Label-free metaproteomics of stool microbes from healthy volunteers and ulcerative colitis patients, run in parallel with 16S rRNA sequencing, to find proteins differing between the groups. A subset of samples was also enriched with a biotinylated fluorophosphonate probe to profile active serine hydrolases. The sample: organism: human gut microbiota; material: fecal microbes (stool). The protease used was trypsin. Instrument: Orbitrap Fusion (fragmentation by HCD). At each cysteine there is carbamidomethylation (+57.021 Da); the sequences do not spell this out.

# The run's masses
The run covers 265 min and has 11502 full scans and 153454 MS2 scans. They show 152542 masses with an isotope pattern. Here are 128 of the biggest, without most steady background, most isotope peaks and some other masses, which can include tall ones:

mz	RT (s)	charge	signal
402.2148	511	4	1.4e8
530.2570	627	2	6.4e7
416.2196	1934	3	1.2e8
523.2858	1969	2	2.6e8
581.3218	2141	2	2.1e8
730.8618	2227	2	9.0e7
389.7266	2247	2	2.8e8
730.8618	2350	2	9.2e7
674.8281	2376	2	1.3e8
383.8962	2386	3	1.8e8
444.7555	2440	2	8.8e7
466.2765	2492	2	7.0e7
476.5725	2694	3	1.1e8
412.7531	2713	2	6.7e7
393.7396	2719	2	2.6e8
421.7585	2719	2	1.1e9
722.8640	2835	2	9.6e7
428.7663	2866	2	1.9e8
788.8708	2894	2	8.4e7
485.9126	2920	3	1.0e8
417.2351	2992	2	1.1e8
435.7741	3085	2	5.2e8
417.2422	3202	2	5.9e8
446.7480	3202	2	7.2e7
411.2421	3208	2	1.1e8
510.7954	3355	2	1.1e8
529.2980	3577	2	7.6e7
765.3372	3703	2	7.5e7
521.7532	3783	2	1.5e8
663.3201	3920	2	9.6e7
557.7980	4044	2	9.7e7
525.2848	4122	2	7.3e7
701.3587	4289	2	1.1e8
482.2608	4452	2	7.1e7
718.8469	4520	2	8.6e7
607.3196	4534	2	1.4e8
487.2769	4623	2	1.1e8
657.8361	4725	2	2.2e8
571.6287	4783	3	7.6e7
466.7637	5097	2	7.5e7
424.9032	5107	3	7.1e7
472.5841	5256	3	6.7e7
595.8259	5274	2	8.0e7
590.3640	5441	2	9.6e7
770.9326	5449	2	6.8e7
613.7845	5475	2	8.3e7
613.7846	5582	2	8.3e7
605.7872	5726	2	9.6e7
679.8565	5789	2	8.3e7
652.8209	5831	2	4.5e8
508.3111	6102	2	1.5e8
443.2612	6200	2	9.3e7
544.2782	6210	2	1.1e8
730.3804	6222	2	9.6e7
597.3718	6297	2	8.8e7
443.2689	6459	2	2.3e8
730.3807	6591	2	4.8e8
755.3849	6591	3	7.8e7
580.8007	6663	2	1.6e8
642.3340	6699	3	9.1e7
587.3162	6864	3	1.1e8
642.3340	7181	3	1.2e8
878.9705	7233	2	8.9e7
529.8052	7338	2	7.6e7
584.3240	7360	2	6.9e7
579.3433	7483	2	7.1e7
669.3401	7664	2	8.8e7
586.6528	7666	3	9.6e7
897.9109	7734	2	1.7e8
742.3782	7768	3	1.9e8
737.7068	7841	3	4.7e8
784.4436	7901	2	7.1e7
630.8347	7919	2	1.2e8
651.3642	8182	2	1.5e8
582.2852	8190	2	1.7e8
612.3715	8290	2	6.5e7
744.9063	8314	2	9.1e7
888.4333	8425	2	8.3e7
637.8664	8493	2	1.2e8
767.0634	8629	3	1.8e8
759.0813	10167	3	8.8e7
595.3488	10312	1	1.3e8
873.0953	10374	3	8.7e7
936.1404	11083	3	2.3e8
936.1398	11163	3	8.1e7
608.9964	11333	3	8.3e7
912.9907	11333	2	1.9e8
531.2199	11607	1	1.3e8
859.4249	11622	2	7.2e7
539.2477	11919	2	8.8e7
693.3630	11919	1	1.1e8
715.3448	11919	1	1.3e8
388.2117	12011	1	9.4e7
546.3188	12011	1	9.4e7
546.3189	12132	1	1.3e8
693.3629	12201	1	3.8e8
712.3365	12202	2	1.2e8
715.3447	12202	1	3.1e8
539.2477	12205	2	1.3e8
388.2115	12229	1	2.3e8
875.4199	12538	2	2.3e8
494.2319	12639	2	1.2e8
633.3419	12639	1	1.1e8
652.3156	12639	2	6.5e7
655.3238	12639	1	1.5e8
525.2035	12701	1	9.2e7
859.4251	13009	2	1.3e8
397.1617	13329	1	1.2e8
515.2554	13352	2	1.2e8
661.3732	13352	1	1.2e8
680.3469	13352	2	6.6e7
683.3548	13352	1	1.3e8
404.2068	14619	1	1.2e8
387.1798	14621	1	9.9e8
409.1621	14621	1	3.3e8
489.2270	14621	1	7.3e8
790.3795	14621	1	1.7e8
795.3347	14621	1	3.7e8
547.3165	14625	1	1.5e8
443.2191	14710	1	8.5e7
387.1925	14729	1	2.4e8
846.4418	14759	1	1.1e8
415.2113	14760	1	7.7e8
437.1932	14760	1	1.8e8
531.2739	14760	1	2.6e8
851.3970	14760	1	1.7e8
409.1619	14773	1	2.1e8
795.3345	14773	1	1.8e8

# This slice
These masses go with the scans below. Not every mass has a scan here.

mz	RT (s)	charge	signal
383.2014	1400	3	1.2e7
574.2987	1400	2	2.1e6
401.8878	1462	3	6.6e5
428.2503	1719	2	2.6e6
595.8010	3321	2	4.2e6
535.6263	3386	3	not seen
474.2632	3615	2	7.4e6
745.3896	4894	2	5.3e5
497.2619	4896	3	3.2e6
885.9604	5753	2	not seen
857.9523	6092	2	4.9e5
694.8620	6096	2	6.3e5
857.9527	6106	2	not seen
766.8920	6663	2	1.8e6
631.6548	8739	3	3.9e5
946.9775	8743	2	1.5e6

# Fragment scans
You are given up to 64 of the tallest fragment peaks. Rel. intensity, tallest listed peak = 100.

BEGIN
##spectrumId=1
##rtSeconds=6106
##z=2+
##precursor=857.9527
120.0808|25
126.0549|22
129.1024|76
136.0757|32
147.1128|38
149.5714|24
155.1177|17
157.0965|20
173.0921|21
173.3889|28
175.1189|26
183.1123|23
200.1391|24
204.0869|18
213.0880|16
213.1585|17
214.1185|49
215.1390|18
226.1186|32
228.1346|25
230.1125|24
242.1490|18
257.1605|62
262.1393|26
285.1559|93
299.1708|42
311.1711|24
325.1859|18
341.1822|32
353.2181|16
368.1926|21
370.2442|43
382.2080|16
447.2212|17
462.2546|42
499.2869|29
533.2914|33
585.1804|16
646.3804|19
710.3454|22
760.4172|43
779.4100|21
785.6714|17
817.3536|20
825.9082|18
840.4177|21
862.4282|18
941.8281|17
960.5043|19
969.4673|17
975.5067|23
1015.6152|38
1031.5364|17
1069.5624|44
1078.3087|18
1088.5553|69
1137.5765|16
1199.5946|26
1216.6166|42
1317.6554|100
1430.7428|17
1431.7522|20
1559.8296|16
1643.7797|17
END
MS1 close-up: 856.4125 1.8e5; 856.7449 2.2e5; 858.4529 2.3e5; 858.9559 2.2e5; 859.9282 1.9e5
Leading candidate: GVGAITQNDVNLATVDK
Confidence: near certain
Assignments:
  1317.6554 y12
  285.1559 b4
  129.1024 a2
  1088.5553 y10
  257.1605 a4
  214.1185 b3
  760.4172 y7
  299.1708 int(NLA)
  1216.6166 y11
  462.2546 y4
  147.1128 y1
  533.2914 y5
  499.2869 b6
  262.1393 y2
  1199.5946 y11-NH3
  228.1346 int(VGA)
  1431.7522 y13 13C
  157.0965 b2
  646.3804 y6
  242.1490 int(GAI)
  1430.7428 y13

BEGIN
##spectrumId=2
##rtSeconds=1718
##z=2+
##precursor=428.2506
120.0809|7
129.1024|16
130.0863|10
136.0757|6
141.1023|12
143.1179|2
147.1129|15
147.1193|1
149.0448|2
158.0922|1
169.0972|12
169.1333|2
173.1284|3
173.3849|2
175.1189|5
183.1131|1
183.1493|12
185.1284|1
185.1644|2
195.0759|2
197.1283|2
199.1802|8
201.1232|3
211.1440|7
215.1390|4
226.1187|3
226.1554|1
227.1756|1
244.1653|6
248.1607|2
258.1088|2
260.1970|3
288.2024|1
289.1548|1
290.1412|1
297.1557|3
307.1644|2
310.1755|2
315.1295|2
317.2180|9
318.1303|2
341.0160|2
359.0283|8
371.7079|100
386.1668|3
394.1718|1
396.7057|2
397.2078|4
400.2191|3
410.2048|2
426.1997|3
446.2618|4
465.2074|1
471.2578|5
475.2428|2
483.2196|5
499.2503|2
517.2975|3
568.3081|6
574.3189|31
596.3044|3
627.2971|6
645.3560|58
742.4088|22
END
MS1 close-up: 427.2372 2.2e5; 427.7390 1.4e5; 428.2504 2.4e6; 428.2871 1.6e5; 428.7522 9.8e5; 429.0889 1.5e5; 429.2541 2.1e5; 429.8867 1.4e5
Leading candidate: LPAGAEGIK
Confidence: near certain
Assignments:
  371.7079 y8²⁺
  645.3560 y7
  574.3189 y6
  742.4088 y8
  129.1024 y1-H2O
  147.1129 y1
  141.1023 int(PA-CO)
  169.0972 int(PA)
  183.1493 a2
  130.0863 y1-NH3
  317.2180 y3
  211.1440 b2
  568.3081 a7
  483.2196 int(PAGAEG)
  446.2618 y4
  596.3044 b7
  517.2975 y5
  260.1970 y2
  226.1187 int(PAG)
  426.1997 int(PAGAE)
  297.1557 int(PAGA)
  315.1295 int(GAEG)
  258.1088 int(GAE)

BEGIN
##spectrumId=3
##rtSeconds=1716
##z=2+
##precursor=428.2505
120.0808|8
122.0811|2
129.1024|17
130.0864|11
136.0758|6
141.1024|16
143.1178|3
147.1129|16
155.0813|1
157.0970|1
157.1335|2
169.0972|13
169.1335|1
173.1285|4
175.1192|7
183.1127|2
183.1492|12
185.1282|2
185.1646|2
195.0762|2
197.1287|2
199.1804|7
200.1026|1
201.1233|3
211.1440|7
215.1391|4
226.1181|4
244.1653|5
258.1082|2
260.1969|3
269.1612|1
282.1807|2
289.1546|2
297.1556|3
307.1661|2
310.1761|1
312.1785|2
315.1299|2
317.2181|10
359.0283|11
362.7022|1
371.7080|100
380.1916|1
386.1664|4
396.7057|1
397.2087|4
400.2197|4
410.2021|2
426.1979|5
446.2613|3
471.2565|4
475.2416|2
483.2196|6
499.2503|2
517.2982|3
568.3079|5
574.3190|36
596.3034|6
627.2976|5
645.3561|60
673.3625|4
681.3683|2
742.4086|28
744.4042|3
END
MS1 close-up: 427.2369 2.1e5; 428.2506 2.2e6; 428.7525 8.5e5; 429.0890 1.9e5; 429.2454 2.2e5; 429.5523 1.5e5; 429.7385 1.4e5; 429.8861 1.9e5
Same precursor as scan 2 and at about the same time. The peaks in common include scan 2's y2, y3, y4, y5, y6, y7, y8 and y8²⁺.
Leading candidate: LPAGAEGIK
Confidence: near certain
Assignments:
  371.7080 y8²⁺
  645.3561 y7
  574.3190 y6
  742.4086 y8
  129.1024 y1-H2O
  147.1129 y1
  141.1024 int(PA-CO)
  169.0972 int(PA)
  183.1492 a2
  130.0864 y1-NH3
  317.2181 y3
  211.1440 b2
  483.2196 int(PAGAEG)
  596.3034 b7
  568.3079 a7
  426.1979 int(PAGAE)
  226.1181 int(PAG)
  446.2613 y4
  517.2982 y5
  260.1969 y2
  297.1556 int(PAGA)
  282.1807 b3
  315.1299 int(GAEG)
  258.1082 int(GAE)
  362.7022 y8-H2O²⁺
  200.1026 int(AGA)

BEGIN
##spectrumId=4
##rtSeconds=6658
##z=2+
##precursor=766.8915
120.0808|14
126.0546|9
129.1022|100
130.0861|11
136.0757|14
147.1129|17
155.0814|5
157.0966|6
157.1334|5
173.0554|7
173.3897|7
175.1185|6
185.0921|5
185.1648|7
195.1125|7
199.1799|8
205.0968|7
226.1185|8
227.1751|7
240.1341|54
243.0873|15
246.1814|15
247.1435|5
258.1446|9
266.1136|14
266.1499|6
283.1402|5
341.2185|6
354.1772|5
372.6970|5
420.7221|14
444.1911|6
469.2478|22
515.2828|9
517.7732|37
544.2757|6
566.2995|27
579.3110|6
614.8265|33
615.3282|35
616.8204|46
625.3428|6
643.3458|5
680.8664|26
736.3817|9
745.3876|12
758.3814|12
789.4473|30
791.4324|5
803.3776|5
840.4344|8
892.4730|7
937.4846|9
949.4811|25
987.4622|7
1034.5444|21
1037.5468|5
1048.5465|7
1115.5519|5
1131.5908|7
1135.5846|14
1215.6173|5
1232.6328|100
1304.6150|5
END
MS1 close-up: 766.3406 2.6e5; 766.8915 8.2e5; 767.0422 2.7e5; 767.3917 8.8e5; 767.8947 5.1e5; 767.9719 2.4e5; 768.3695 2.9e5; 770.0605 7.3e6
Leading candidate: (carb)-EKPSVCPLGFEVK
Confidence: very likely
Assignments:
  129.1022 y1-H2O
  1232.6328 y11
  616.8204 y11²⁺
  789.4473 y7
  566.2995 b5-H2O
  680.8664 y12²⁺
  949.4811 y8
  147.1129 y1
  246.1814 y2
  120.0808 F immonium
  1135.5846 y10
  758.3814 parent-NH3²⁺
  130.0861 y1-NH3
  1048.5465 y9
  173.0554 b1
  544.2757 int(PLGFE)
  444.1911 int(PSVC)
  579.3110 y5
  643.3458 int(PLGFEV)
  283.1402 b2-H2O
  1215.6173 y11-NH3

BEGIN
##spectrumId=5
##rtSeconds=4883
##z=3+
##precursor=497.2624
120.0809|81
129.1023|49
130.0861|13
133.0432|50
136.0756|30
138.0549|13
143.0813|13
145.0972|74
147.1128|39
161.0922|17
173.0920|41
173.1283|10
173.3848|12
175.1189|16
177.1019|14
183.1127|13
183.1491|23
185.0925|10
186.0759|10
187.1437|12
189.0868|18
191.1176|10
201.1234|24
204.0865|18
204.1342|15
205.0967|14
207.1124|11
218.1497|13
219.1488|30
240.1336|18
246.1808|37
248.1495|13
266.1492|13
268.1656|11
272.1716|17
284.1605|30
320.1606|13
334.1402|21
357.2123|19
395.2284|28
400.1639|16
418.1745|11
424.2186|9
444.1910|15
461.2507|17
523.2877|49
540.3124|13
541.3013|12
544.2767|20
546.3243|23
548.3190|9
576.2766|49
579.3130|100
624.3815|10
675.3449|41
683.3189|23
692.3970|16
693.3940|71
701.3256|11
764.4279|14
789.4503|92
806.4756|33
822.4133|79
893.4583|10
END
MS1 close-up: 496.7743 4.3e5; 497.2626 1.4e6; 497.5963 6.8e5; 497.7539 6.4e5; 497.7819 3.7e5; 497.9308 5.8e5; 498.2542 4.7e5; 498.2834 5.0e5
Relative to scan 4, this peptide measures about 43.00 Da lighter. Recurring here: that scan's y1, y2, y5 and y7.
Leading candidate: EKPSVCPLGFEVK
Confidence: near certain
Assignments:
  579.3130 y5
  789.4503 y7
  120.0809 F immonium
  133.0432 C(cam) immonium
  523.2877 b5-H2O
  129.1023 y1-H2O
  147.1128 y1
  246.1808 y2
  284.1605 int(PSV)
  395.2284 y7²⁺
  683.3189 b6-H2O
  334.1402 int(GFE)
  544.2767 int(PLGFE)
  357.2123 y3-H2O
  240.1336 b2-H2O
  692.3970 y6
  444.1910 int(PSVC)
  130.0861 y1-NH3
  266.1492 int(PSV-H2O)
  541.3013 b5
  268.1656 int(PLG)
  701.3256 b6
  893.4583 b8-H2O
  424.2186 b4-H2O

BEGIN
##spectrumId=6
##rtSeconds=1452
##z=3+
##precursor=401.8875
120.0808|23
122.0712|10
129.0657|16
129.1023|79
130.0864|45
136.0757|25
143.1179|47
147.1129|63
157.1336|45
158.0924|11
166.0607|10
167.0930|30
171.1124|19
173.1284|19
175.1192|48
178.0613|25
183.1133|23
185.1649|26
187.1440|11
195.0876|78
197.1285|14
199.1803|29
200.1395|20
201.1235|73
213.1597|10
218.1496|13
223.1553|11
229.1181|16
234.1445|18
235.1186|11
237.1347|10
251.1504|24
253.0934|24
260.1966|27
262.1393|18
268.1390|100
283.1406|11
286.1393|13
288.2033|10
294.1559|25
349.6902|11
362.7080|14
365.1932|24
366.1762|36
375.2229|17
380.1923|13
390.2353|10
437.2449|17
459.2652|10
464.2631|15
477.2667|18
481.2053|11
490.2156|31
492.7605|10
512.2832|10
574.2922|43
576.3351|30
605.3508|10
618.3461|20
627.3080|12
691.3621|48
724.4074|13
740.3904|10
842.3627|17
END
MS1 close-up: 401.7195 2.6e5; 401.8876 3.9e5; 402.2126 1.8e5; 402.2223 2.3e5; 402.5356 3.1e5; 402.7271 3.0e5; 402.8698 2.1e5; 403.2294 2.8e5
Leading candidate: GHVAVIDHIDK
Confidence: near certain
Assignments:
  129.1023 y1-H2O
  195.0876 b2
  147.1129 y1
  130.0864 y1-NH3
  366.1762 int(IDH)
  167.0930 a2
  294.1559 b3
  365.1932 b4
  262.1393 y2
  375.2229 y3
  464.2631 b5
  627.3080 y5
  481.2053 int(DHID)
  740.3904 y6
  512.2832 y4

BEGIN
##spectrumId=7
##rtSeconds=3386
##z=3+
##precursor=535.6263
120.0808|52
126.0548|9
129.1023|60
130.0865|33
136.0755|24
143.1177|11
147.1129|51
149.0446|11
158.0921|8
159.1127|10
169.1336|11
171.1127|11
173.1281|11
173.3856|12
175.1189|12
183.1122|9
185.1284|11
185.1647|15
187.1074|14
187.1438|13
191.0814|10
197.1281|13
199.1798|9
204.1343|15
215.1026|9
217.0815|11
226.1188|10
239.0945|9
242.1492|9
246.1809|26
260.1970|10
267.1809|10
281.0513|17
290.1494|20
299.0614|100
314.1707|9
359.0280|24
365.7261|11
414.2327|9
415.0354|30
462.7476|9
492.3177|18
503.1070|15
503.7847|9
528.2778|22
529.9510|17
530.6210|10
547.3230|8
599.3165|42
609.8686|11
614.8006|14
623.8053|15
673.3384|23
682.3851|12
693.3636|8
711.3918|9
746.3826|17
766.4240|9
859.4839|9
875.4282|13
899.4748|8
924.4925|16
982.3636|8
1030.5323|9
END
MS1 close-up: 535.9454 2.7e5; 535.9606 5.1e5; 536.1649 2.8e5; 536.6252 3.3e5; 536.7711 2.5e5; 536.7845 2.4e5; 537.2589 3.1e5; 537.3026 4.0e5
Leading candidate: RLEEAFENKEVLK
Confidence: near certain
Assignments:
  129.1023 y1-H2O
  120.0808 F immonium
  147.1129 y1
  599.3165 b5
  130.0865 y1-NH3
  673.3384 b11²⁺
  528.2778 b4
  529.9510 parent-NH3³⁺
  746.3826 b6
  623.8053 b10²⁺
  614.8006 b10-H2O²⁺
  875.4282 b7
  365.7261 y6²⁺
  260.1970 y2
  503.7847 y8²⁺
  859.4839 y7

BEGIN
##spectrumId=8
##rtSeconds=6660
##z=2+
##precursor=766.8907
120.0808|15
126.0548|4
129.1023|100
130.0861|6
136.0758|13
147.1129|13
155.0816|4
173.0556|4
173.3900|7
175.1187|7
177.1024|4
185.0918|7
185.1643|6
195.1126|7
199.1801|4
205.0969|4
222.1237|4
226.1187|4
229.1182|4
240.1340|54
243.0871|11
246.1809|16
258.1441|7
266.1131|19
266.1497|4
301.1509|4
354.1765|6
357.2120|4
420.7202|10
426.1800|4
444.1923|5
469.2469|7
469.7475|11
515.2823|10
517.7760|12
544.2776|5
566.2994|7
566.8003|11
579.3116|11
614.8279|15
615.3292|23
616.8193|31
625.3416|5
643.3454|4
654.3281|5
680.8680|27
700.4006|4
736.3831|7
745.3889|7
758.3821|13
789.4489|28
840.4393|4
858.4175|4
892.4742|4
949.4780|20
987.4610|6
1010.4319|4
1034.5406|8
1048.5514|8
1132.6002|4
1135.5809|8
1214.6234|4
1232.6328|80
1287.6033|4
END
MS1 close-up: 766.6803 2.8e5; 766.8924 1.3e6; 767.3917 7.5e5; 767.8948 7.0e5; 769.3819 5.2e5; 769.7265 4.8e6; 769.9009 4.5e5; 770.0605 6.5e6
The same precursor as scan 4 and at about the same time. Recurring here: that scan's y5, y7, y8, y9, y10, y11, y11²⁺ and y12²⁺.
Leading candidate: (carb)-EKPSVCPLGFEVK
Confidence: very likely
Assignments:
  129.1023 y1-H2O
  1232.6328 y11
  616.8193 y11²⁺
  789.4489 y7
  680.8680 y12²⁺
  949.4780 y8
  246.1809 y2
  120.0808 F immonium
  147.1129 y1
  758.3821 parent-NH3²⁺
  579.3116 y5
  1048.5514 y9
  1135.5809 y10
  130.0861 y1-NH3
  654.3281 int(PSVCPL)
  444.1923 int(PSVC)
  544.2776 int(PLGFE)
  643.3454 int(PLGFEV)
  1214.6234 y11-H2O
  301.1509 b2
  357.2120 y3-H2O
  173.0556 b1
  1287.6033 b11

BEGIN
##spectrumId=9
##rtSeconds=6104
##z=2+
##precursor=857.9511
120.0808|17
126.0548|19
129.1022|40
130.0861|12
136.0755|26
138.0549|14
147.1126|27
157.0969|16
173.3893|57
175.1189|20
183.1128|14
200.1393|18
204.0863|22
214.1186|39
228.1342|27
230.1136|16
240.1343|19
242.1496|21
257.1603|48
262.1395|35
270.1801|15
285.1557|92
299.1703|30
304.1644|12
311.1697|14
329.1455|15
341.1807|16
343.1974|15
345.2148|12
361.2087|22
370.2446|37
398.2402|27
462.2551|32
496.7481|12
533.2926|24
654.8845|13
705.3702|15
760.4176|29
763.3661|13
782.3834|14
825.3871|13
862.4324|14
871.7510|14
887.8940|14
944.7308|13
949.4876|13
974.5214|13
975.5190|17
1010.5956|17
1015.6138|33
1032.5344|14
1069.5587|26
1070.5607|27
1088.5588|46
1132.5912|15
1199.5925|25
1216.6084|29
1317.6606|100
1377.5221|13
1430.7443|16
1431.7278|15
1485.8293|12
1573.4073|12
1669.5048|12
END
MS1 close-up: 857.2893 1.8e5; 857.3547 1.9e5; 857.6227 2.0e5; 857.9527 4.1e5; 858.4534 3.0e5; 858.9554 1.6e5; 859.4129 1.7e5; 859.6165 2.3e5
The same precursor as scan 1 and at about the same time. Shared peaks include that scan's y2, y4, y5, y7, y10, y11, y12 and y13.
Leading candidate: GVGAITQNDVNLATVDK
Confidence: near certain
Assignments:
  1317.6606 y12
  285.1557 b4
  257.1603 a4
  1088.5588 y10
  129.1022 a2
  214.1186 b3
  370.2446 a5
  262.1395 y2
  462.2551 y4
  299.1703 int(NLA)
  1216.6084 y11
  760.4176 y7
  228.1342 int(NL)
  398.2402 b5
  147.1126 y1
  1199.5925 y11-NH3
  533.2926 y5
  361.2087 y3
  242.1496 int(GAI)
  200.1393 int(NL-CO)
  230.1136 int(TQ)
  157.0969 b2
  1430.7443 y13
  329.1455 int(NDV)
  343.1974 y3-H2O
  974.5214 y9
  130.0861 y1-NH3

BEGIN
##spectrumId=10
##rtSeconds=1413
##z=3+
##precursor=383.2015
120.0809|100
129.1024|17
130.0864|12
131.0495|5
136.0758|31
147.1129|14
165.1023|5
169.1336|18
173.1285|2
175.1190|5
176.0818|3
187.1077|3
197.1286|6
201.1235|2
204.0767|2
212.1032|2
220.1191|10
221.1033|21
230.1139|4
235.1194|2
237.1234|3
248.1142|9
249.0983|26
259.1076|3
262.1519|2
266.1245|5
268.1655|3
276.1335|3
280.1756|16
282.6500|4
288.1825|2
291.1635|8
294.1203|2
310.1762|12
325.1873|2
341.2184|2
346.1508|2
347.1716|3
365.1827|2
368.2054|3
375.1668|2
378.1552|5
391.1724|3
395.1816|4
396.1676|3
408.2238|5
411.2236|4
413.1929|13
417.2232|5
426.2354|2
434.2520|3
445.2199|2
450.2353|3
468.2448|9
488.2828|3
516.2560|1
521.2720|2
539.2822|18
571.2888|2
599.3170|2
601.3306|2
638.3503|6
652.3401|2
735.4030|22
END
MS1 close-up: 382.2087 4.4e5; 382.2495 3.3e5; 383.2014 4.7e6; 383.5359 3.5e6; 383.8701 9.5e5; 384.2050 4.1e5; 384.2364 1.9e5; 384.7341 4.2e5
Leading candidate: FQHPVAGTYK
Confidence: near certain
Assignments:
  120.0809 F immonium
  136.0758 Y immonium
  735.4030 y7
  169.1336 int(PV-CO)
  539.2822 y5
  129.1024 y1-H2O
  147.1129 y1
  413.1929 b3
  310.1762 y2
  130.0864 y1-NH3
  468.2448 y4
  638.3503 y6
  197.1286 int(PV)
  266.1245 int(QH)
  411.2236 y3
  395.1816 b3-H2O
  230.1139 int(AGT)
  276.1335 b2
  368.2054 y7²⁺
  268.1655 int(PVA)
  259.1076 b2-NH3
  396.1676 b3-NH3
  450.2353 y4-H2O
  235.1194 int(HP)
  212.1032 int(AGT-H2O)
  325.1873 int(PVAG)
  426.2354 int(PVAGT)
  521.2720 y5-H2O

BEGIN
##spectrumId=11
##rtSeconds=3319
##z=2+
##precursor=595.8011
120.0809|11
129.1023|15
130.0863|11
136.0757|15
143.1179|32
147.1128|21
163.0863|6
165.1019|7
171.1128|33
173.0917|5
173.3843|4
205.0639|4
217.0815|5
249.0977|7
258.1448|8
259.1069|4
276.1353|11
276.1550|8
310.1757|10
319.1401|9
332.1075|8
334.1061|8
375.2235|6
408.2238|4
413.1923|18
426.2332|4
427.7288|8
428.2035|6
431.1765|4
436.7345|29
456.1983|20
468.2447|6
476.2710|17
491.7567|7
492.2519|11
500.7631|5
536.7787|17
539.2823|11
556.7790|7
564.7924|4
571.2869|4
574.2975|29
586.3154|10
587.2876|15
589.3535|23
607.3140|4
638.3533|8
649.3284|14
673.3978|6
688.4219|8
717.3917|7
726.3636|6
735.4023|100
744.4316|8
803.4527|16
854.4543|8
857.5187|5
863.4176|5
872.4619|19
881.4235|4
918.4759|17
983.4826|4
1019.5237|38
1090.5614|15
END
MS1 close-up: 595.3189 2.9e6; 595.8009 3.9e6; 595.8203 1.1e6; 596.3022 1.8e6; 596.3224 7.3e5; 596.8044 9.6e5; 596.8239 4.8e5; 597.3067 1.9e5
Relative to scan 10, this peptide measures about 43.00 Da heavier. Shared peaks include scan 10's y1, y2, y4, y5, y6 and y7. Moved by the same mass: scan 10's b2 to 319.1401, b3 to 456.1983.
Leading candidate: (carb)-FQHPVAGTYK
Confidence: very likely
Assignments:
  735.4023 y7
  171.1128 int(VA)
  143.1179 int(VA-CO)
  436.7345 y8²⁺
  147.1128 y1
  456.1983 b3
  872.4619 y8
  129.1023 y1-H2O
  136.0757 Y immonium
  587.2876 parent-NH3²⁺
  492.2519 y9-NH3²⁺
  130.0863 y1-NH3
  539.2823 y5
  120.0809 F immonium
  310.1757 y2
  319.1401 b2
  854.4543 y8-H2O
  427.7288 y8-H2O²⁺
  638.3533 y6
  491.7567 y9-H2O²⁺
  717.3917 y7-H2O
  163.0863 a1
  468.2447 y4
  428.2035 a3
  500.7631 y9²⁺
  863.4176 b8-H2O
  426.2332 int(PVAGT)
  881.4235 b8

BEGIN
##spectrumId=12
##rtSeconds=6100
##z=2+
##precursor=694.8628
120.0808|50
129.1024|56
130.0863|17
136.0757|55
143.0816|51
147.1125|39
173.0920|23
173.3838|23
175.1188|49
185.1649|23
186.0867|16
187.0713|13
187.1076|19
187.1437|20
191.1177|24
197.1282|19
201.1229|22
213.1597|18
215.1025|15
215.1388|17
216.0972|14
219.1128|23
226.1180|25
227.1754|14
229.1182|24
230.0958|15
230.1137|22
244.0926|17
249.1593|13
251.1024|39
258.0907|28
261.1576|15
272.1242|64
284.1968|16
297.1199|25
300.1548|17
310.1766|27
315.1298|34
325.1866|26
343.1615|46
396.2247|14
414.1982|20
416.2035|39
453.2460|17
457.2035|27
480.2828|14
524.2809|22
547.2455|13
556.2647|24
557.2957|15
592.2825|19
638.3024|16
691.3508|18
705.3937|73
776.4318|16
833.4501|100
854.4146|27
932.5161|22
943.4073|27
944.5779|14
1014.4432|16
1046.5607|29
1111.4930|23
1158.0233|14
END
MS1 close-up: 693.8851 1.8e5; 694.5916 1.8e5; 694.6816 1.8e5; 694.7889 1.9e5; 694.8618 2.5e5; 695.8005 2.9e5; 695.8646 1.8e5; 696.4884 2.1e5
Leading candidate: (carb)-VEANVGAPQVAYK
Confidence: very likely
Assignments:
  833.4501 y8
  705.3937 y6
  272.1242 b2
  129.1024 y1-H2O
  136.0757 Y immonium
  143.0816 b1
  343.1615 b3
  147.1125 y1
  315.1298 int(EAN)
  1046.5607 y10
  310.1766 y2
  457.2035 b4
  325.1866 int(PQV)
  226.1180 int(GAP)
  297.1199 int(EAN-H2O)
  932.5161 y9
  414.1982 int(EANV)
  130.0863 y1-NH3
  776.4318 y7
  480.2828 y4
  396.2247 int(APQV)

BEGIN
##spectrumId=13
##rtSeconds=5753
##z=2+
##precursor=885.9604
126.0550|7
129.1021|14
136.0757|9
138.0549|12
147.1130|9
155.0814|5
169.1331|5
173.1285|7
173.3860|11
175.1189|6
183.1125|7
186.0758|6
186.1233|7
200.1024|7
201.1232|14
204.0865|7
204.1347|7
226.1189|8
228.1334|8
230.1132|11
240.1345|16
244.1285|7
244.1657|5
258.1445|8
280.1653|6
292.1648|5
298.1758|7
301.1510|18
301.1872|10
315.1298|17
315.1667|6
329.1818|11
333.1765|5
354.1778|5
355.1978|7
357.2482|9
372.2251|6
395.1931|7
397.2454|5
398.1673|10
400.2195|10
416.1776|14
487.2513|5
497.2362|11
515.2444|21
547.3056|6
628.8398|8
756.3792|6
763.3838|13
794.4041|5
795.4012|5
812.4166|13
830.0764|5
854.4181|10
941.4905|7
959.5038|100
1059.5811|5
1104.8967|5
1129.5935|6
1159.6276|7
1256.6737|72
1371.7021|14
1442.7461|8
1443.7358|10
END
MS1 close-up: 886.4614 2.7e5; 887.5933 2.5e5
Leading candidate: VTGAADPTVPVSETLEGK
Confidence: near certain
Assignments:
  959.5038 y9
  1256.6737 y12
  515.2444 b6
  301.1510 int(TGAA)
  315.1298 int(GAAD)
  240.1345 b3-H2O
  1371.7021 y13
  201.1232 b2
  129.1021 y1-H2O
  812.4166 b9
  763.3838 y7
  230.1132 int(TGA)
  329.1818 b4
  497.2362 b6-H2O
  301.1872 a4
  400.2195 b5
  147.1130 y1
  1442.7461 y14
  258.1445 b3
  628.8398 y12²⁺
  941.4905 y9-H2O
  200.1024 int(GAA)
  186.1233 y2-H2O
  204.1347 y2
  298.1758 int(PTV)
  1159.6276 y11
  173.1285 a2
  183.1125 b2-H2O
  372.2251 a5
  547.3056 y5
  315.1667 y3-H2O
  280.1653 int(PTV-H2O)
  795.4012 b9-H2O 13C
  794.4041 b9-H2O
  333.1765 y3
  487.2513 a6
  397.2454 int(TVPV)

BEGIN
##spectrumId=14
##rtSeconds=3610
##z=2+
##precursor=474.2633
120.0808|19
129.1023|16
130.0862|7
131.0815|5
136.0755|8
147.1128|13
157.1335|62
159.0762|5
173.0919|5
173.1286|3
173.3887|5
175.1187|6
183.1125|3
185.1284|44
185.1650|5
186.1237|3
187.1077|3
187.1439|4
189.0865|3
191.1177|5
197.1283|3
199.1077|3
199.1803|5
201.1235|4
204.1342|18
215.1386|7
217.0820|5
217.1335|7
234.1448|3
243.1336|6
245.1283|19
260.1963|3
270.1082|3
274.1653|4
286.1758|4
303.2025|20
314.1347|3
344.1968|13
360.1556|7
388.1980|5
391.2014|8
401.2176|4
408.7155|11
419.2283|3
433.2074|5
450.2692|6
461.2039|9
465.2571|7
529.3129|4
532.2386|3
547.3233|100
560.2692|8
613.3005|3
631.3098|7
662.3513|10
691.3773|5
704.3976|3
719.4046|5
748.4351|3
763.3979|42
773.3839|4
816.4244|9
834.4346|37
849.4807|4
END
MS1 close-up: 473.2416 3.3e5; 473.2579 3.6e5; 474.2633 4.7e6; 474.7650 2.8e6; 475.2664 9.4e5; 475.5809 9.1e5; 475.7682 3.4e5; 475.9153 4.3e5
Leading candidate: IATDPFVGK
Confidence: near certain
Assignments:
  547.3233 y5
  157.1335 a2
  185.1284 b2
  763.3979 y7
  834.4346 y8
  303.2025 y3
  120.0808 F immonium
  245.1283 int(PF)
  204.1342 y2
  129.1023 y1-H2O
  344.1968 int(PFV)
  147.1128 y1
  408.7155 y8-H2O²⁺
  662.3513 y6
  461.2039 int(TDPF)
  816.4244 y8-H2O
  465.2571 parent-H2O²⁺
  130.0862 y1-NH3
  217.1335 int(PF-CO)
  360.1556 int(DPF)
  450.2692 y4
  173.0919 int(AT)
  217.0820 int(TD)
  274.1653 y5²⁺
  401.2176 int(PFVG)
  286.1758 b3
  186.1237 y2-H2O
  187.1077 y2-NH3
  189.0865 int(TD-CO)
  314.1347 int(TDP)

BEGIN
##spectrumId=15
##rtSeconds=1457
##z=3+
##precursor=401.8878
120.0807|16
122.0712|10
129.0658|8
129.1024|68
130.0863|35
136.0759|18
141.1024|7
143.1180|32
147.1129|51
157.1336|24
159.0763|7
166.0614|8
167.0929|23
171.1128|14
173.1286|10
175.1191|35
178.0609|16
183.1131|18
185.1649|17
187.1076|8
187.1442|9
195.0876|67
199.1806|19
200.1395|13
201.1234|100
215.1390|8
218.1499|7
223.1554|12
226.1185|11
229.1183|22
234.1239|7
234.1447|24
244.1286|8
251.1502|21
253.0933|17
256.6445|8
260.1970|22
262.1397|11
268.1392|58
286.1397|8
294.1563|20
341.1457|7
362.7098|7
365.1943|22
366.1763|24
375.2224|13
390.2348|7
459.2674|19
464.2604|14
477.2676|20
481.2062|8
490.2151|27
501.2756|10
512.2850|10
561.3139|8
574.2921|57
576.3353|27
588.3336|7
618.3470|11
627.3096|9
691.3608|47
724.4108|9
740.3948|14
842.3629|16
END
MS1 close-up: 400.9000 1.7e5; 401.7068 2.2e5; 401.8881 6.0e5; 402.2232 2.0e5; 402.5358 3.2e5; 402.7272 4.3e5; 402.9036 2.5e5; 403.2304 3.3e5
The same precursor as scan 6 and at about the same time. Shared peaks include scan 6's b4, b5, y1, y2, y3, y4, y5 and y6.
Leading candidate: GHVAVIDHIDK
Confidence: near certain
Assignments:
  129.1024 y1-H2O
  195.0876 b2
  147.1129 y1
  130.0863 y1-NH3
  366.1763 int(IDH)
  167.0929 a2
  365.1943 b4
  294.1563 b3
  464.2604 b5
  740.3948 y6
  375.2224 y3
  262.1397 y2
  512.2850 y4
  627.3096 y5
  244.1286 y2-H2O
  481.2062 int(DHID)
  256.6445 y4²⁺

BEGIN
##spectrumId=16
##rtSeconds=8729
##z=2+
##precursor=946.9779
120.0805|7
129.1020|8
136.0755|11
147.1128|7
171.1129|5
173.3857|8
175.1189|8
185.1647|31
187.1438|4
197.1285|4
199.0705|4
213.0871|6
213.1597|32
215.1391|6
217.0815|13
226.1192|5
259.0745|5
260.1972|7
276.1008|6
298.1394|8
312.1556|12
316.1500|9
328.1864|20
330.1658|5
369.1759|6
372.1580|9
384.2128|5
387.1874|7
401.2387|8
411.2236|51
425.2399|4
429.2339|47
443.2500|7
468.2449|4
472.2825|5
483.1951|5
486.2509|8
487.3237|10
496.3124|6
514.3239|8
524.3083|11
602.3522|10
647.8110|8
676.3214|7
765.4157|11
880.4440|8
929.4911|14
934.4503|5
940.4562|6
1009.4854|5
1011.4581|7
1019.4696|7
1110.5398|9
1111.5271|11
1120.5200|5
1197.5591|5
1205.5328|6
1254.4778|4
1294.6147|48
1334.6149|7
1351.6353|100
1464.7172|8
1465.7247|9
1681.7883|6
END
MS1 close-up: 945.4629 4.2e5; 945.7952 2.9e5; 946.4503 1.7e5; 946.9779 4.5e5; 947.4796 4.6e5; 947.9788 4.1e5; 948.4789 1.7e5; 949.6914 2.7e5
Leading candidate: IVDTIGPSTEDYDNLLK
Confidence: near certain
Assignments:
  1351.6353 y12
  411.2236 b4-H2O
  1294.6147 y11
  429.2339 b4
  213.1597 b2
  185.1647 a2
  328.1864 b3
  217.0815 int(DT)
  312.1556 int(DTI-H2O)
  136.0755 Y immonium
  524.3083 b5-H2O
  765.4157 y6
  487.3237 y4
  602.3522 y5
  1110.5398 y9
  1465.7247 y13 13C
  316.1500 int(VDT)
  880.4440 y7
  129.1020 y1-H2O
  298.1394 int(VDT-H2O)
  647.8110 y11²⁺
  1464.7172 y13
  401.2387 a4
  676.3214 y12²⁺
  387.1874 int(DTIG)
  260.1972 y2
  147.1128 y1
  1334.6149 y12-NH3
  215.1391 int(TI)
  330.1658 int(DTI)
  1197.5591 y10
  171.1129 int(IG)
  1009.4854 y8
  187.1438 int(TI-CO)
  199.0705 int(DT-H2O)
  197.1285 int(TI-H2O)

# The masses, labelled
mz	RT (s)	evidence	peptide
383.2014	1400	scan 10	FQHPVAGTYK
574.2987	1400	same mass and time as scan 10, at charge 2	FQHPVAGTYK
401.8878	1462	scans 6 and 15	GHVAVIDHIDK
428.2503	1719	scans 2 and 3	LPAGAEGIK
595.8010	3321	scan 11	(carb)-FQHPVAGTYK
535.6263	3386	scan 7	RLEEAFENKEVLK
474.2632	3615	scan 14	IATDPFVGK
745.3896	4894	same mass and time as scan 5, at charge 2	EKPSVCPLGFEVK
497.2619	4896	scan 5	EKPSVCPLGFEVK
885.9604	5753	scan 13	VTGAADPTVPVSETLEGK
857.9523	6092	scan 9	GVGAITQNDVNLATVDK
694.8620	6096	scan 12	(carb)-VEANVGAPQVAYK
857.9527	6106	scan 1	GVGAITQNDVNLATVDK
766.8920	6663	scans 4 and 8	(carb)-EKPSVCPLGFEVK
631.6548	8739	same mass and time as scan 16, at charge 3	IVDTIGPSTEDYDNLLK
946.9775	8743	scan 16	IVDTIGPSTEDYDNLLK